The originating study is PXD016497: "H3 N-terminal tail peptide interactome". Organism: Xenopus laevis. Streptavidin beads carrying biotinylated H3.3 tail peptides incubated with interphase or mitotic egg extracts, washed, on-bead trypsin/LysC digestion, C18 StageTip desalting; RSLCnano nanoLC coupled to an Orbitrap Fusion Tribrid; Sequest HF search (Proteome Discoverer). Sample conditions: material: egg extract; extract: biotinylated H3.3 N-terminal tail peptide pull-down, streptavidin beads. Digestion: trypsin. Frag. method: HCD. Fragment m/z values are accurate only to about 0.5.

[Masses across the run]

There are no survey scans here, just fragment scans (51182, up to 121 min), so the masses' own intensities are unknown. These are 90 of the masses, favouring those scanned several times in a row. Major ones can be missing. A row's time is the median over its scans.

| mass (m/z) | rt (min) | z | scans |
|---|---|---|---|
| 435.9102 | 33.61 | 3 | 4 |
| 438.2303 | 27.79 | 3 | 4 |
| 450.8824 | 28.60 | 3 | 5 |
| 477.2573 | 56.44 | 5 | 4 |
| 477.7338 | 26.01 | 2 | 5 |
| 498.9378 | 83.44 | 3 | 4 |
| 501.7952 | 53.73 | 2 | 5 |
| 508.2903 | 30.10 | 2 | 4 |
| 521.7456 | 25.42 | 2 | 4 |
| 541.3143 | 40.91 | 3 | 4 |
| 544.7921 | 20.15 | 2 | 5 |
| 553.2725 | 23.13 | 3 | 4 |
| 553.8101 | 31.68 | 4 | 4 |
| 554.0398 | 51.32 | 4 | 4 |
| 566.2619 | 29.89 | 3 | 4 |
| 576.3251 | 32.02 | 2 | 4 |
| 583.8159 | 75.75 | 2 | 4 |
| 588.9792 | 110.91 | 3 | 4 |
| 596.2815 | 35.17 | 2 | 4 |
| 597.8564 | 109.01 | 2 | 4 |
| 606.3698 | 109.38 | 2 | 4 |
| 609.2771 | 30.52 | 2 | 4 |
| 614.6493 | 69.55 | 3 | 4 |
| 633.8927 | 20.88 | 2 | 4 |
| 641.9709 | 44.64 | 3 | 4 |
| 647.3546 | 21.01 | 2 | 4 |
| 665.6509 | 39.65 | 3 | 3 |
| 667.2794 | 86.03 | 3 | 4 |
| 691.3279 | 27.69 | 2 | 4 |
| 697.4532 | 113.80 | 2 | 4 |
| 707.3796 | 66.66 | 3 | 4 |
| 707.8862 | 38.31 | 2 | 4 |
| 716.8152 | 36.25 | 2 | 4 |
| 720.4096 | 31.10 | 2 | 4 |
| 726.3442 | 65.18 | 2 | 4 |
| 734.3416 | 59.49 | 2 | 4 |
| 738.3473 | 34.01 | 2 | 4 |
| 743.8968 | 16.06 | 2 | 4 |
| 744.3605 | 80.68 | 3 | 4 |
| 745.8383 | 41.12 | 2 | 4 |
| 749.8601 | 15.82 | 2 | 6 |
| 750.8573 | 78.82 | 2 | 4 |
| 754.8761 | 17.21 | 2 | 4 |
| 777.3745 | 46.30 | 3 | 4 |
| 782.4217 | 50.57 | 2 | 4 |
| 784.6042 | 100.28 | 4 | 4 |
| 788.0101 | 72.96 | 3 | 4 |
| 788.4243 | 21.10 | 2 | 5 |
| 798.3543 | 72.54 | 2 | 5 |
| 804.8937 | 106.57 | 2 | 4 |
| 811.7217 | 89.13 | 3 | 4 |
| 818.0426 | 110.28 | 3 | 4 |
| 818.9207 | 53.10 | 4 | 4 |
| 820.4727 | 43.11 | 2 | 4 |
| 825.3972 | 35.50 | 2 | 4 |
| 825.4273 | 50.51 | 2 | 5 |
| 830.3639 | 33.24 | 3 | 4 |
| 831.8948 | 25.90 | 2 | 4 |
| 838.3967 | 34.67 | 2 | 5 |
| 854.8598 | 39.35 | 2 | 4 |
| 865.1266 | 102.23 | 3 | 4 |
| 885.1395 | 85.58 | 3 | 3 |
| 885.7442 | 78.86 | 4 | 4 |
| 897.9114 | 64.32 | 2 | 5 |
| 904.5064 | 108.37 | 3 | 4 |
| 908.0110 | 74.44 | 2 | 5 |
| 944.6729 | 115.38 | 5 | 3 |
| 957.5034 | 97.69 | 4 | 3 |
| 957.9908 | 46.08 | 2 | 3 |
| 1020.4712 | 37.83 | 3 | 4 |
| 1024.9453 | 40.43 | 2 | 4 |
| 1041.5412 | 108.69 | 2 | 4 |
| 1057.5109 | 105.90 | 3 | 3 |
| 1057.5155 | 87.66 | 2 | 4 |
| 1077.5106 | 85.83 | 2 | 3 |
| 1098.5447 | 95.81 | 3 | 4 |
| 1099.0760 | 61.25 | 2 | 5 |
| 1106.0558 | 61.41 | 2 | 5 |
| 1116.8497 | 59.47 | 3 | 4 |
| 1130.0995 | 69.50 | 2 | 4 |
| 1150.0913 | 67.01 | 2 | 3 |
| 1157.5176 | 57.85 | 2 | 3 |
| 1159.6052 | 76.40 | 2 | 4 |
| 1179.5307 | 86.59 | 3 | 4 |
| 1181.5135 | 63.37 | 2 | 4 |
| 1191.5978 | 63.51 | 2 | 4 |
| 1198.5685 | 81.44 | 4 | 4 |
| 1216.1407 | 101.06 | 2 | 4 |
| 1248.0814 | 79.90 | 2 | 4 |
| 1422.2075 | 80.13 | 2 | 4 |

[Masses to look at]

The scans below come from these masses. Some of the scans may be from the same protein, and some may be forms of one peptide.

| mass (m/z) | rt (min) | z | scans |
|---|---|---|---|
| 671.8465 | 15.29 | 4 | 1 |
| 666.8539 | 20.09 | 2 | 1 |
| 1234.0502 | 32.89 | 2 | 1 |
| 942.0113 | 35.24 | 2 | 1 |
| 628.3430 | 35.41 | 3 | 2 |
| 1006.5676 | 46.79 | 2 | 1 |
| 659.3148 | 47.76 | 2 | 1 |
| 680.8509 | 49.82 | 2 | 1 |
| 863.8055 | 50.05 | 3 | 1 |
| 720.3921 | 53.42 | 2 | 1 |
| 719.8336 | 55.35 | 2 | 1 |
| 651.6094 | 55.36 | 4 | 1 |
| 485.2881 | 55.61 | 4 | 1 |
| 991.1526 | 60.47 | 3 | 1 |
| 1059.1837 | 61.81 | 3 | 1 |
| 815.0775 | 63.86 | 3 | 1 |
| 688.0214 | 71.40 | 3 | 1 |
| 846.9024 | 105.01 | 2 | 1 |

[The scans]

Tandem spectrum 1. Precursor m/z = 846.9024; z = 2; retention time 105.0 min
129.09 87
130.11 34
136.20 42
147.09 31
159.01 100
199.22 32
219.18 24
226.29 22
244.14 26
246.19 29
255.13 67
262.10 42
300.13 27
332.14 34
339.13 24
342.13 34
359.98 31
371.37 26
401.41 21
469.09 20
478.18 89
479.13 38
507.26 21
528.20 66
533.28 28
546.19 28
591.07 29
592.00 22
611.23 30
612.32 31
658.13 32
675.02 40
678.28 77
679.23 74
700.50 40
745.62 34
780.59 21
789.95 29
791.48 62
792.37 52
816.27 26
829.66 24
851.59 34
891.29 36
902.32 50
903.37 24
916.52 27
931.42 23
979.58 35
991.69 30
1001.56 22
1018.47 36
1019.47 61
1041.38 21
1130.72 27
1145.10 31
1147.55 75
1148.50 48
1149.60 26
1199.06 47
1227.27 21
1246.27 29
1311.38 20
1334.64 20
Peptide candidates:
- [+42.0106]-TESWEQVLSISEDK	99%
Protein: Cysteine--tRNA ligase, cytoplasmic (cars1.S, A0A1L8GE24)
Identified fragments: 159.01 = imm W, 478.18 = y4, 129.09 = y1-H2O, 678.28 = y6, 1147.55 = y10, 255.13 = b2-H2O, 528.20 = b4-H2O, 791.48 = y7, 902.32 = b7, 1148.50 = y10 isotope, 262.10 = y2, 479.13 = y4 isotope, 1018.47 = y9, 342.13 = b3-H2O, 332.14 = a3, 359.98 = b3, 147.09 = y1, 546.19 = b4, 244.14 = y2-H2O, 903.37 = b7 isotope, 1001.56 = y9-NH3

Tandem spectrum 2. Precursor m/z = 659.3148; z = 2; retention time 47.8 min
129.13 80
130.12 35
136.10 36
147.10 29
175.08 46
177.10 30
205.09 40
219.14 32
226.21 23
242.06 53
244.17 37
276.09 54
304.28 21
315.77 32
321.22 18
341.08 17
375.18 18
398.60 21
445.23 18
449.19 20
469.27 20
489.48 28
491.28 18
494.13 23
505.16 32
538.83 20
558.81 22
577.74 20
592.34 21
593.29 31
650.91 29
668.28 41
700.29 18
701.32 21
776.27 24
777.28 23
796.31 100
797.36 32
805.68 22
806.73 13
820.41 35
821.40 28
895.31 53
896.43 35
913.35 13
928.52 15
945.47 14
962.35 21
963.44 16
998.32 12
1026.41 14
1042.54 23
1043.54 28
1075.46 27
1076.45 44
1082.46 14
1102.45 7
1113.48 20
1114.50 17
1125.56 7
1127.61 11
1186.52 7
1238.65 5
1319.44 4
Peptide candidates:
- GFAFVQYSNER	99%
Protein: Heterogeneous nuclear ribonucleoprotein C (C1/C2) S homeolog isoform X1 (hnrnpc.S, A0A8J1LHZ0)
Identified fragments: 796.31 = y6, 276.09 = b3, 895.31 = y7, 175.08 = y1, 668.28 = y5, 205.09 = b2, 136.10 = imm Y, 896.43 = y7 isotope, 505.16 = y4, 797.36 = y6 isotope, 177.10 = a2, 1042.54 = y8, 398.60 = y6 2+, 1113.48 = y9, 1114.50 = y9 isotope, 1125.56 = b10-H2O

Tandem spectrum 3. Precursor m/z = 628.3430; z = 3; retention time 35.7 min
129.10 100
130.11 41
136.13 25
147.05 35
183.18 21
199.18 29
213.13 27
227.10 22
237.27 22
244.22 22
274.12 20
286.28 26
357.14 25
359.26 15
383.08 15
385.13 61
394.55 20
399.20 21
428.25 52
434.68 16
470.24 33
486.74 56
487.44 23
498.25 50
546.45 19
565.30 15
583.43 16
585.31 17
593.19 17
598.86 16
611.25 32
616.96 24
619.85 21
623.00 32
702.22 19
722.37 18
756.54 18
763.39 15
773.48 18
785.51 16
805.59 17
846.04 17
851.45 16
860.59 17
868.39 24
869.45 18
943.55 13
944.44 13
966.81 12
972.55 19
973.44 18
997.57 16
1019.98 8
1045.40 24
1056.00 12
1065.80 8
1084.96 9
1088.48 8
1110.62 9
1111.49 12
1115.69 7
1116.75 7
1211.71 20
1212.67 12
Peptide candidates:
- KELDSVTLEDIKEHVK	99%
Protein: 26S proteasome non-ATPase regulatory subunit 3 (XELAEV_18043155mg, A0A974H2J6)
Identified fragments: 129.10 = y1-H2O, 147.05 = y1, 868.39 = y7, 1211.71 = y10, 773.48 = b7, 997.57 = y8, 434.68 = y7 2+ or b8-H2O 2+, 851.45 = y7-NH3, 383.08 = y3, 1212.67 = y10 isotope, 1110.62 = y9

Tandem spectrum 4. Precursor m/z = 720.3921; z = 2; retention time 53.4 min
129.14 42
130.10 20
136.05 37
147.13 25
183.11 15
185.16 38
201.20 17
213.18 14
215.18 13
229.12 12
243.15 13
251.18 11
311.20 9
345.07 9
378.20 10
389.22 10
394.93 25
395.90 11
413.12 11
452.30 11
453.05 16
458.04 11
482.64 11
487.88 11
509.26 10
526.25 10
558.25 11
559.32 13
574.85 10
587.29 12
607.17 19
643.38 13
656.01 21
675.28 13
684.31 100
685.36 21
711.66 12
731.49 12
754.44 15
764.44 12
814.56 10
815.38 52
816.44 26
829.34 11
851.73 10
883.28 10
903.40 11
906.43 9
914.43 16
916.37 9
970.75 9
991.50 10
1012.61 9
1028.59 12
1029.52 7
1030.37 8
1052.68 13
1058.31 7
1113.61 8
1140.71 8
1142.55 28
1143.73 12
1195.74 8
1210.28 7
Peptide candidates:
- LAINNVMPGQINR	99%
Protein: Ubinuclein-2 (ubn2.L, A0A974D4G4)
Identified fragments: 684.31 = y6, 815.38 = y7, 185.16 = b2, 1142.55 = y10, 816.44 = y7 isotope, 685.36 = y6 isotope, 914.43 = y8, 587.29 = y5, 1028.59 = y9, 1143.73 = y10 isotope, 526.25 = b5, 509.26 = b5-NH3, 1029.52 = y9 isotope

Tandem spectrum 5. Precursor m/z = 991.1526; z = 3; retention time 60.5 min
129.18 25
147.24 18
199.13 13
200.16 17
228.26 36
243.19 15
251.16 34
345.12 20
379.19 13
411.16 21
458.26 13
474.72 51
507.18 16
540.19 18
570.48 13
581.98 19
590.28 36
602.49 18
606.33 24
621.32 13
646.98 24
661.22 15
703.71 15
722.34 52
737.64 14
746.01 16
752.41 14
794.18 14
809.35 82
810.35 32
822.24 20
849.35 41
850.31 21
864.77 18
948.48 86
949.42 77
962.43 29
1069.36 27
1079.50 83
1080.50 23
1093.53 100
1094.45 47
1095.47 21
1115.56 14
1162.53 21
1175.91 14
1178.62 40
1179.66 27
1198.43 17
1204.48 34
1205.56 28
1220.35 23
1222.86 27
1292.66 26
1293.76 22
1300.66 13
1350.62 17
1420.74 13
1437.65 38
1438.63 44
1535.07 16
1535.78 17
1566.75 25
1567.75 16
Peptide candidates:
- LHQNLNEVMVNLESEQGNLSTNSSSVK	99%
Protein: Myc box-dependent-interacting protein 1 (bin1.S, A0A8J1LVQ7)
Identified fragments: 1093.53 = y11, 948.48 = b8, 1079.50 = b9, 809.35 = y8, 722.34 = y7, 474.72 = b8 2+, 1094.45 = y11 isotope, 849.35 = b7, 1178.62 = b10, 1437.65 = y14, 590.28 = b10 2+, 251.16 = b2, 810.35 = y8 isotope, 1179.66 = b10 isotope, 1292.66 = b11, 129.18 = y1-H2O, 1566.75 = y15, 646.98 = b11 2+, 606.33 = b5, 1080.50 = b9 isotope, 1293.76 = b11 isotope, 850.31 = b7 isotope, 540.19 = b9 2+, 147.24 = y1, 1350.62 = y13, 507.18 = y5, 1567.75 = y15 isotope, 1175.91 = b21 2+, 379.19 = b3, 621.32 = y6, 1420.74 = y26-H2O 2+ or y14-NH3

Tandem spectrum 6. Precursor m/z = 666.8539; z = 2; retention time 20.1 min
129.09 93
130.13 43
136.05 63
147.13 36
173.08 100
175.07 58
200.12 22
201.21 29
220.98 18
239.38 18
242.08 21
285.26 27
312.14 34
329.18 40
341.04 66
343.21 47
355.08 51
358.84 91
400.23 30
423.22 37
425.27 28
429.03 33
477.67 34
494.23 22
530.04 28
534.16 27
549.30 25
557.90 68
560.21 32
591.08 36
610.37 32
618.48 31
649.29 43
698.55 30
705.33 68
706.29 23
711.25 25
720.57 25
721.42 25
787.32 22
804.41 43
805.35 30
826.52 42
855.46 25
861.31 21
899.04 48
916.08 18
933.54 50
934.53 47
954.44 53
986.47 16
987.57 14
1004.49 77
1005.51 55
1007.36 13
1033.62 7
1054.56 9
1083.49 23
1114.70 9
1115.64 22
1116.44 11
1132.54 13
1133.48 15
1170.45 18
Peptide candidates:
- SLQAEVSSSTPVK	99%
Protein: Ubinuclein-2 (ubn2.L, A0A974D4G4)
Identified fragments: 173.08 = a2, 129.09 = y1-H2O, 1004.49 = y10, 705.33 = y7, 1005.51 = y10 isotope, 933.54 = y9, 343.21 = y3, 804.41 = y8, 329.18 = b3, 147.13 = y1, 312.14 = b3-NH3, 618.48 = y6, 400.23 = b4, 201.21 = b2, 706.29 = y7 isotope, 787.32 = y8-NH3, 986.47 = y10-H2O, 1132.54 = y11

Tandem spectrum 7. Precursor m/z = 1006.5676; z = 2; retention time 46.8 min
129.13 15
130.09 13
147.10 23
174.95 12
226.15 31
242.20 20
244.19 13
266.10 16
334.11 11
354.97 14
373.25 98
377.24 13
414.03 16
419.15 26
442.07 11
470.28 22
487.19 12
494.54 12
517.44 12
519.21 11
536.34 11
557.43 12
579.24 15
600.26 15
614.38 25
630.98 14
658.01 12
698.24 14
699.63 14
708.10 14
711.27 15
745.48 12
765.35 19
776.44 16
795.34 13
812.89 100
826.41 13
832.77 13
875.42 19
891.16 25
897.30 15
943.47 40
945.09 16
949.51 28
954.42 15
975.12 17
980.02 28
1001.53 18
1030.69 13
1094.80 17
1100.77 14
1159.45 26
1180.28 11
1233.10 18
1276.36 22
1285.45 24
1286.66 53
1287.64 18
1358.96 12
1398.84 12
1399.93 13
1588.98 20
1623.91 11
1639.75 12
Peptide candidates:
- LTSSPQISSTSPVIKIPEK	90%
Protein: Ubinuclein-2 (ubn2.L, A0A974D4G4)
Identified fragments: 812.89 = y15 2+, 373.25 = y3, 614.38 = y5 or b6, 1285.45 = b13 or y12, 147.10 = y1, 129.13 = y1-H2O, 826.41 = y7, 1639.75 = b16, 1398.84 = y13 or b14, 1623.91 = y15

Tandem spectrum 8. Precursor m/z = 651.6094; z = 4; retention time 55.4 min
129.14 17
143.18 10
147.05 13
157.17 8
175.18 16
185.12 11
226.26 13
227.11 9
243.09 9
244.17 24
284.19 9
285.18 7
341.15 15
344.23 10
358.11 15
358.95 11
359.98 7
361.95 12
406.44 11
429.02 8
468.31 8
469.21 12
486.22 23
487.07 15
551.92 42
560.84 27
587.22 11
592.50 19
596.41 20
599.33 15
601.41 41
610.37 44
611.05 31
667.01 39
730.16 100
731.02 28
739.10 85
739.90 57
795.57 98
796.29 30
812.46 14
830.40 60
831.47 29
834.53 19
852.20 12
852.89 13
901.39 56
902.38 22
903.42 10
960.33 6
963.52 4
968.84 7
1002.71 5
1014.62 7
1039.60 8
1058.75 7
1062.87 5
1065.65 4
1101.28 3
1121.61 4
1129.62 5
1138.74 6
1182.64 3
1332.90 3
Peptide candidates:
- KPQDLAAAHSTVISGLIAGSSIQNPK	99%
Protein: Ubinuclein-2 (ubn2.L, A0A974D4G4)
Identified fragments: 795.57 = b16 2+, 739.10 = b15 2+, 830.40 = y8, 901.39 = y9, 610.37 = b12 2+, 667.01 = b13 2+, 611.05 = b19 3+, 831.47 = y8 isotope, 560.84 = b11 2+, 244.17 = y2, 486.22 = y4, 902.38 = y9 isotope, 129.14 = y1-H2O, 358.11 = y3, 599.33 = y5, 341.15 = y3-NH3, 812.46 = y8-H2O, 147.05 = y1, 852.20 = b17 2+, 469.21 = b4, 468.31 = y4-H2O, 1014.62 = y10

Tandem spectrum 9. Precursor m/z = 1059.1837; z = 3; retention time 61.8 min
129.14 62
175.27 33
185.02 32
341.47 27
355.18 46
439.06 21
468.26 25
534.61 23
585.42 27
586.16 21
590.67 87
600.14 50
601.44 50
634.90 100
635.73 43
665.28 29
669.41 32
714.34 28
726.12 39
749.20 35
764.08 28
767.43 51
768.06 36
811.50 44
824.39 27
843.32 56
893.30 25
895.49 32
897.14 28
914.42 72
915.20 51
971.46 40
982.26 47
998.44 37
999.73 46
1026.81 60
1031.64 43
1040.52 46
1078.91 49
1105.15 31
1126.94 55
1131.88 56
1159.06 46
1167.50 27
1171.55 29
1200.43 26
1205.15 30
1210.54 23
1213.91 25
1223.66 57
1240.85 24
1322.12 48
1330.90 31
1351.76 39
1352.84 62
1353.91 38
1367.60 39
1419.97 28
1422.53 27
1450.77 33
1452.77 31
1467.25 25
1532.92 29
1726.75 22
Peptide candidates:
- TVNHDFEAPSVAVEETPSVAISKS[+79.9663]PSQLR	90%
- TVNHDFEAPSVAVEETPSVAISKSPS[+79.9663]QLR	5%
Protein: Myc box-dependent-interacting protein 1 (bin1.S, A0A8J1LVQ7)
Identified fragments for the leading candidate: 634.90 = b12 2+, 914.42 = b8, 1352.84 = y12, 1026.81 = precursor-H3PO4 3+, 843.32 = b7, 1131.88 = y21 2+, 767.43 = y6, 600.14 = y5, 982.26 = y8, 1351.76 = y13-H3PO4, 1367.60 = b13, 1353.91 = y12 isotope, 749.20 = b14 2+, 175.27 = y1, 669.41 = y6-H3PO4, 895.49 = y7, 1205.15 = b23 2+, 714.34 = b6, 1422.53 = y26-H2O 2+ or y26-NH3 2+, 1167.50 = y22 2+ or y11-H3PO4, 1726.75 = b16

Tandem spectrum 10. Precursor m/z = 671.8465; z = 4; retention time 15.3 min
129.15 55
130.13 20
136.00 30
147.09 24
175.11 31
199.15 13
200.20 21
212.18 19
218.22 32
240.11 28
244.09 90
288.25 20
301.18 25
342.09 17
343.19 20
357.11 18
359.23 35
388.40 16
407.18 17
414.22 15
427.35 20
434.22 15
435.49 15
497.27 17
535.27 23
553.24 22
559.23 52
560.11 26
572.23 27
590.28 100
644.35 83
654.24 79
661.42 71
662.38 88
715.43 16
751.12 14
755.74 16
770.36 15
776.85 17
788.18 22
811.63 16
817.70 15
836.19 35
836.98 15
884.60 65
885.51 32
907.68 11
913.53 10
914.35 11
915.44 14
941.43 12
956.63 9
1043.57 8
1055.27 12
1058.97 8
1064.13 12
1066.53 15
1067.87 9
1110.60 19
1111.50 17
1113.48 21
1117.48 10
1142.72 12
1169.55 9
Peptide candidates:
- QETTAEKQETQTAKPVEDEVVVPK	99%
Protein: Tacc3 protein (tacc3.L, A0JMR5)
Identified fragments: 590.28 = y16 3+, 244.09 = y2, 884.60 = y16 2+, 129.15 = y1-H2O, 359.23 = b3, 836.19 = b15 2+, 240.11 = b2-H2O, 147.09 = y1, 788.18 = b14 2+ or b7, 343.19 = y3, 1110.60 = y10, 342.09 = b3-NH3, 941.43 = b17-H2O 2+, 914.35 = y8

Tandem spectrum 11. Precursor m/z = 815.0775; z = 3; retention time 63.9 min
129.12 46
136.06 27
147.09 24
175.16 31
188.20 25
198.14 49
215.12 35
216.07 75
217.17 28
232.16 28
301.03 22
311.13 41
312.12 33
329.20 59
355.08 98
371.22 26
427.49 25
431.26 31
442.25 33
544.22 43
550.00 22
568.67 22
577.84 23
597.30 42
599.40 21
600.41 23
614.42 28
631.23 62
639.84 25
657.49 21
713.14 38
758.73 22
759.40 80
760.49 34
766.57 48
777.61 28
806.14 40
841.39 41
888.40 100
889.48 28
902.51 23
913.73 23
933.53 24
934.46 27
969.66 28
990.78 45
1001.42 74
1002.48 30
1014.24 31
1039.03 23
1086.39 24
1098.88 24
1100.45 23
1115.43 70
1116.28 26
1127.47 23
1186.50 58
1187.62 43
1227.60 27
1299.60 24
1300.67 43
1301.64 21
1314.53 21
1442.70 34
Peptide candidates:
- SELNRLQQEESQLEQSIQAGR	99%
Protein: Epidermal growth factor receptor pathway substrate 15-like 1 S homeolog isoform X1 (eps15l1.S, A0A8J1LMY0)
Identified fragments: 888.40 = y8, 759.40 = y7, 216.07 = y4 2+, 1001.42 = y9, 631.23 = y6, 544.22 = y5, 841.39 = b7, 760.49 = y7 isotope, 1442.70 = b12, 175.16 = y1, 431.26 = y4, 1002.48 = y9 isotope, 889.48 = y8 isotope, 614.42 = b10 2+, 969.66 = b8, 232.16 = y2, 1227.60 = b10, 600.41 = b5 or y11-NH3 2+, 301.03 = b5 2+, 550.00 = b9 2+, 1314.53 = b11

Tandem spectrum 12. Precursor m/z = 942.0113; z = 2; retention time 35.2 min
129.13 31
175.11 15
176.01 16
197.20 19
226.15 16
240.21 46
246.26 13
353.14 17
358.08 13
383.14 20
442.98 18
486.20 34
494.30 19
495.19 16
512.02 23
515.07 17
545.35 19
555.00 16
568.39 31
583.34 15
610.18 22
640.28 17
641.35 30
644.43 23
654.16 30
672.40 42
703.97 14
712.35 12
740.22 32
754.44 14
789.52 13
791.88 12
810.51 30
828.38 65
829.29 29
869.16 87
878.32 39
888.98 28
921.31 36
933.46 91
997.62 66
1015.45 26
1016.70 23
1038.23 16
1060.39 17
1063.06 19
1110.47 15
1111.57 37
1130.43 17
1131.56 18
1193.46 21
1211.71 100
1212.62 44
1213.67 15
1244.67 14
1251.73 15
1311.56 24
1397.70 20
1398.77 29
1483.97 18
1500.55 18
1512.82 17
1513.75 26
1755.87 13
Same neutral mass as scan 3, at another charge and at about the same time. The peaks in common include that scan's y3, y8, y9 and y10.
Peptide candidates:
- KELDSVTLEDIKEHVK	99%
Protein: 26S proteasome non-ATPase regulatory subunit 3 (XELAEV_18043155mg, A0A974H2J6)
Identified fragments: 1211.71 = y10, 933.46 = precursor-H2O 2+, 869.16 = b15 2+ or y15-H2O 2+, 997.62 = y8, 240.21 = b2-H2O, 1212.62 = y10 isotope, 672.40 = b6, 878.32 = y15 2+, 486.20 = b4, 129.13 = y1-H2O, 654.16 = b6-H2O, 1015.45 = b9, 644.43 = a6, 1397.70 = y12, 383.14 = y3, 494.30 = y4-H2O, 545.35 = a5, 1500.55 = b13, 353.14 = b3-H2O, 640.28 = y5, 1130.43 = b10, 1512.82 = y13, 1110.47 = y9, 246.26 = y2

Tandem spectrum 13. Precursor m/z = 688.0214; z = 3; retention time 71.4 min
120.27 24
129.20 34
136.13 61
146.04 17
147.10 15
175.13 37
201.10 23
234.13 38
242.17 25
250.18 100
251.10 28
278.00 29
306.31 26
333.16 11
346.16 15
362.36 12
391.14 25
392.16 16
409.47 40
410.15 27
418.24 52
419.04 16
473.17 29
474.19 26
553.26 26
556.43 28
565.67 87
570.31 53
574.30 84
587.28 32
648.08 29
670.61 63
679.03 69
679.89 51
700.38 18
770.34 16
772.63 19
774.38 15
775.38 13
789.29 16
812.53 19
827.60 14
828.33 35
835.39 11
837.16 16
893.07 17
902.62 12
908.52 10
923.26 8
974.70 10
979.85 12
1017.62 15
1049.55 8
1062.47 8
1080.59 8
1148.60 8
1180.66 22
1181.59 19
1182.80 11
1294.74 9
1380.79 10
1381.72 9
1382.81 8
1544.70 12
Peptide candidates:
- NYLQYSLYDQAEKLVSK	99%
Protein: 26S proteasome non-ATPase regulatory subunit 3 (XELAEV_18043155mg, A0A974H2J6)
Identified fragments: 250.18 = a2, 574.30 = y5, 136.13 = imm Y, 234.13 = y2, 129.20 = y1-H2O, 278.00 = b2, 391.14 = b3, 1180.66 = y10, 1181.59 = y10 isotope, 772.63 = y13 2+, 893.07 = y15 2+, 1017.62 = y9, 774.38 = y7, 827.60 = y14-H2O 2+, 902.62 = y8, 333.16 = y3, 1380.79 = y12, 974.70 = y16 2+, 1381.72 = y12 isotope

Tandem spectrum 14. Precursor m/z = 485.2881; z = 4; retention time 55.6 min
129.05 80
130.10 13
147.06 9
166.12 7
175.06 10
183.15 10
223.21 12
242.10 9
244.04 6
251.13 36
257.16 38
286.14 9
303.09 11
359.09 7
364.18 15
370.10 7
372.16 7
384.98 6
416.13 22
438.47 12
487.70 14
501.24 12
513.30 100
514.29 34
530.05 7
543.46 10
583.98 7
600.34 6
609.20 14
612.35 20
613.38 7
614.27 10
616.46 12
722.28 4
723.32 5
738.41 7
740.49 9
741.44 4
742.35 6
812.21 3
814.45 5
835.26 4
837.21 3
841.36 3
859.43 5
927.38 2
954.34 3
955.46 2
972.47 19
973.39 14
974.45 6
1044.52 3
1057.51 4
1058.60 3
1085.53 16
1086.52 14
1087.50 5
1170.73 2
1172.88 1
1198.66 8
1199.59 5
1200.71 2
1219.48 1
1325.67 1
Peptide candidates:
- LHLHIQDDLLKVPLQR	99%
Protein: Ubinuclein-2 (ubn2.L, A0A974D4G4)
Identified fragments: 513.30 = y4, 257.16 = y4 2+, 251.13 = b2, 514.29 = y4 isotope, 416.13 = y3, 612.35 = y5, 972.47 = b8, 1085.53 = b9, 364.18 = b3, 973.39 = b8 isotope, 1086.52 = b9 isotope, 609.20 = y15 3+, 501.24 = b4, 223.21 = a2, 303.09 = y2, 614.27 = b5, 543.46 = b9 2+, 175.06 = y1, 286.14 = y2-NH3, 740.49 = y6, 1198.66 = b10, 613.38 = y5 isotope, 742.35 = b6, 1199.59 = b10 isotope, 723.32 = y6-NH3, 741.44 = y6 isotope, 954.34 = b8-H2O

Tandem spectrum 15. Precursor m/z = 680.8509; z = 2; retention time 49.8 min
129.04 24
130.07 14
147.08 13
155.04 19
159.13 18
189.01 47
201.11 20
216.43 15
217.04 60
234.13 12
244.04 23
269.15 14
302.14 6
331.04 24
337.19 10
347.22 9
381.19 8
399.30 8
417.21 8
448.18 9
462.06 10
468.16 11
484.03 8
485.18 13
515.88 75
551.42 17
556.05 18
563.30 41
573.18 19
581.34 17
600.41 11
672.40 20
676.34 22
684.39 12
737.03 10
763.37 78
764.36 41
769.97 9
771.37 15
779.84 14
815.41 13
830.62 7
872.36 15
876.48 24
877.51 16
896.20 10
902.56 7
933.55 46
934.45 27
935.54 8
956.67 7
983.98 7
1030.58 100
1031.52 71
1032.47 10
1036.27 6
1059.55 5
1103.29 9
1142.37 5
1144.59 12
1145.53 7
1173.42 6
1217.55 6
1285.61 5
Peptide candidates:
- SENPGISITDLSK	99%
Protein: FACT complex subunit SSRP1 (ssrp1, Q9W602)
Identified fragments: 1030.58 = y10, 763.37 = y7, 515.88 = y10 2+, 1031.52 = y10 isotope, 217.04 = b2, 189.01 = a2, 933.55 = y9, 764.36 = y7 isotope, 563.30 = y5, 934.45 = y9 isotope, 129.04 = y1-H2O, 876.48 = y8, 331.04 = b3, 676.34 = y6, 877.51 = y8 isotope, 485.18 = b5, 147.08 = y1, 234.13 = y2, 1144.59 = y11, 468.16 = b5-NH3, 347.22 = y3, 1145.53 = y11 isotope

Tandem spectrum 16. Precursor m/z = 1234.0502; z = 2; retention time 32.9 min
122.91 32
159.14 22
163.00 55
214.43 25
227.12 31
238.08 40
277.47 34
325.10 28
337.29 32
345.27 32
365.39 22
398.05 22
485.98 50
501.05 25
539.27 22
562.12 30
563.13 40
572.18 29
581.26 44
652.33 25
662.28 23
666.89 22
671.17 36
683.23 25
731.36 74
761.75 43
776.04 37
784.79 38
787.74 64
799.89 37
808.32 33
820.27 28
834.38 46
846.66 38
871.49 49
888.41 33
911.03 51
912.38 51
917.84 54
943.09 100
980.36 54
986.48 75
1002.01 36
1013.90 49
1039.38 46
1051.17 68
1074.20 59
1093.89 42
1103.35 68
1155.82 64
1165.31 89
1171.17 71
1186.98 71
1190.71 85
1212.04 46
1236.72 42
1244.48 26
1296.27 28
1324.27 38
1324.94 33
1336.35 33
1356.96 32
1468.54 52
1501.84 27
Peptide candidates: unidentified

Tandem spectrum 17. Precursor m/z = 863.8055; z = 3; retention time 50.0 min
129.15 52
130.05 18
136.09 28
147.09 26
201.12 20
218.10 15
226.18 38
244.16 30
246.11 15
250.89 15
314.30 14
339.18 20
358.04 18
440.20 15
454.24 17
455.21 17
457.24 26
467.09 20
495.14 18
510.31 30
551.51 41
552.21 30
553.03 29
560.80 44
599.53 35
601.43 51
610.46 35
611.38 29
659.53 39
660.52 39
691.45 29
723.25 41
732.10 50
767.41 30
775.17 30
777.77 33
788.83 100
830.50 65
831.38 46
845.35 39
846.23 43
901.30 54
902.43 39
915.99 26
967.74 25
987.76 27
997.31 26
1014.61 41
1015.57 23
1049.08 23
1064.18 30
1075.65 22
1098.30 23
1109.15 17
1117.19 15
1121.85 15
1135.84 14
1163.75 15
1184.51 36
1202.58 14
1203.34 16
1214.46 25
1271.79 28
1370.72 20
Peptide candidates:
- KPQDLAAAHSTVVSGLIAGSSIQNPK	99%
Protein: a variant or close relative of Ubinuclein-2 (ubn2.L, A0A974D4G4)
Identified fragments: 788.83 = b16 2+ or y24 3+, 830.50 = y8, 129.15 = y1-H2O, 732.10 = b15 2+, 560.80 = b11 2+, 1014.61 = y10, 845.35 = b17 2+, 226.18 = b2, 1184.51 = y12, 610.46 = b12 2+, 510.31 = b10 2+, 244.16 = y2, 1271.79 = y13, 147.09 = y1, 1015.57 = y10 isotope, 467.09 = b9 2+, 1370.72 = y14, 1202.58 = b12-NH3

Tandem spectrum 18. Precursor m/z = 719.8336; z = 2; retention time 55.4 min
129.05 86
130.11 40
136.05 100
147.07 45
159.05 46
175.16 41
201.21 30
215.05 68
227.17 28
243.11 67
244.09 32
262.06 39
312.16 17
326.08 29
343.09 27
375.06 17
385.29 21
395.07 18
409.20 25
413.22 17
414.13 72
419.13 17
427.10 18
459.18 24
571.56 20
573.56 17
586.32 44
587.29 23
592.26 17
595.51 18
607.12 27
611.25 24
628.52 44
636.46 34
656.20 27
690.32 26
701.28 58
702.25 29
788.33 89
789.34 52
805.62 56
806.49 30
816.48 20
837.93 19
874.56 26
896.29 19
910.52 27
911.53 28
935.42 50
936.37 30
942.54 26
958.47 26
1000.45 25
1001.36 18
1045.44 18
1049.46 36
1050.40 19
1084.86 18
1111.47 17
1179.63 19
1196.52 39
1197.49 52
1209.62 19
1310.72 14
Peptide candidates:
- LEFNFSDGDAPAR	99%
Protein: Tacc3 protein (tacc3.L, A0JMR5)
Identified fragments: 788.33 = y8, 414.13 = y4, 215.05 = a2, 243.11 = b2, 701.28 = y7, 789.34 = y8 isotope, 935.42 = y9, 586.32 = y6, 175.16 = y1, 1196.52 = y11, 1049.46 = y10, 936.37 = y9 isotope, 702.25 = y7 isotope, 910.52 = b8, 343.09 = y3, 1050.40 = y10 isotope

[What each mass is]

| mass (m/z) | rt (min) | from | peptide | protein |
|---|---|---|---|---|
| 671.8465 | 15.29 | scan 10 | QETTAEKQETQTAKPVEDEVVVPK | tacc3.L |
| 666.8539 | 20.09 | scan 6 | SLQAEVSSSTPVK | ubn2.L |
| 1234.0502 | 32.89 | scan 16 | unlabelled | - |
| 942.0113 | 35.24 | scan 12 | KELDSVTLEDIKEHVK | 26S proteasome non-ATPase regulatory subunit 3 (A0A974H2J6) |
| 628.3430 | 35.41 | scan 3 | KELDSVTLEDIKEHVK | 26S proteasome non-ATPase regulatory subunit 3 (A0A974H2J6) |
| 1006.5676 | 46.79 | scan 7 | LTSSPQISSTSPVIKIPEK | ubn2.L |
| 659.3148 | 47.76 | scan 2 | GFAFVQYSNER | hnrnpc.S |
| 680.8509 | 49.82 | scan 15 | SENPGISITDLSK | ssrp1 |
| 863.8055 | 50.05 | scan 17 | KPQDLAAAHSTVVSGLIAGSSIQNPK | a variant or close relative of ubn2.L |
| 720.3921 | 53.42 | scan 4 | LAINNVMPGQINR | ubn2.L |
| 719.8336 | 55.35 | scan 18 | LEFNFSDGDAPAR | tacc3.L |
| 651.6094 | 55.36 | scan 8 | KPQDLAAAHSTVISGLIAGSSIQNPK | ubn2.L |
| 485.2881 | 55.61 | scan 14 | LHLHIQDDLLKVPLQR | ubn2.L |
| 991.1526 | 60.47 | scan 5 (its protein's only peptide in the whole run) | LHQNLNEVMVNLESEQGNLSTNSSSVK | bin1.S (rests on one peptide) |
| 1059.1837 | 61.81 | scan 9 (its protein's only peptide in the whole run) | TVNHDFEAPSVAVEETPSVAISKS[+79.9663]PSQLR (site uncertain) | bin1.S (rests on one peptide) |
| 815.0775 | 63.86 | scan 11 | SELNRLQQEESQLEQSIQAGR | eps15l1.S |
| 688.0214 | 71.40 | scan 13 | NYLQYSLYDQAEKLVSK | 26S proteasome non-ATPase regulatory subunit 3 (A0A974H2J6) |
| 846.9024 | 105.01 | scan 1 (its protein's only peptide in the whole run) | [+42.0106]-TESWEQVLSISEDK | cars1.S (rests on one peptide) |

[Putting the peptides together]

- Scans 3, 12 and 13: 2 peptides of 26S proteasome non-ATPase regulatory subunit 3 (XELAEV_18043155mg, A0A974H2J6). These scans cover residues 78-93 and 270-286 of its 547 residues.
- Scans 4, 6, 7, 8, 14 and 17: 6 peptides of Ubinuclein-2 (ubn2.L, A0A974D4G4) or of its close relatives.
- Scans 5 and 9: 2 peptides of Myc box-dependent-interacting protein 1 (bin1.S, A0A8J1LVQ7). These scans cover residues 258-284 and 338-366 of its 623 residues.
- Scans 10 and 18: 2 peptides of Tacc3 protein (tacc3.L, A0JMR5). These scans cover residues 324-336 and 360-383 of its 884 residues.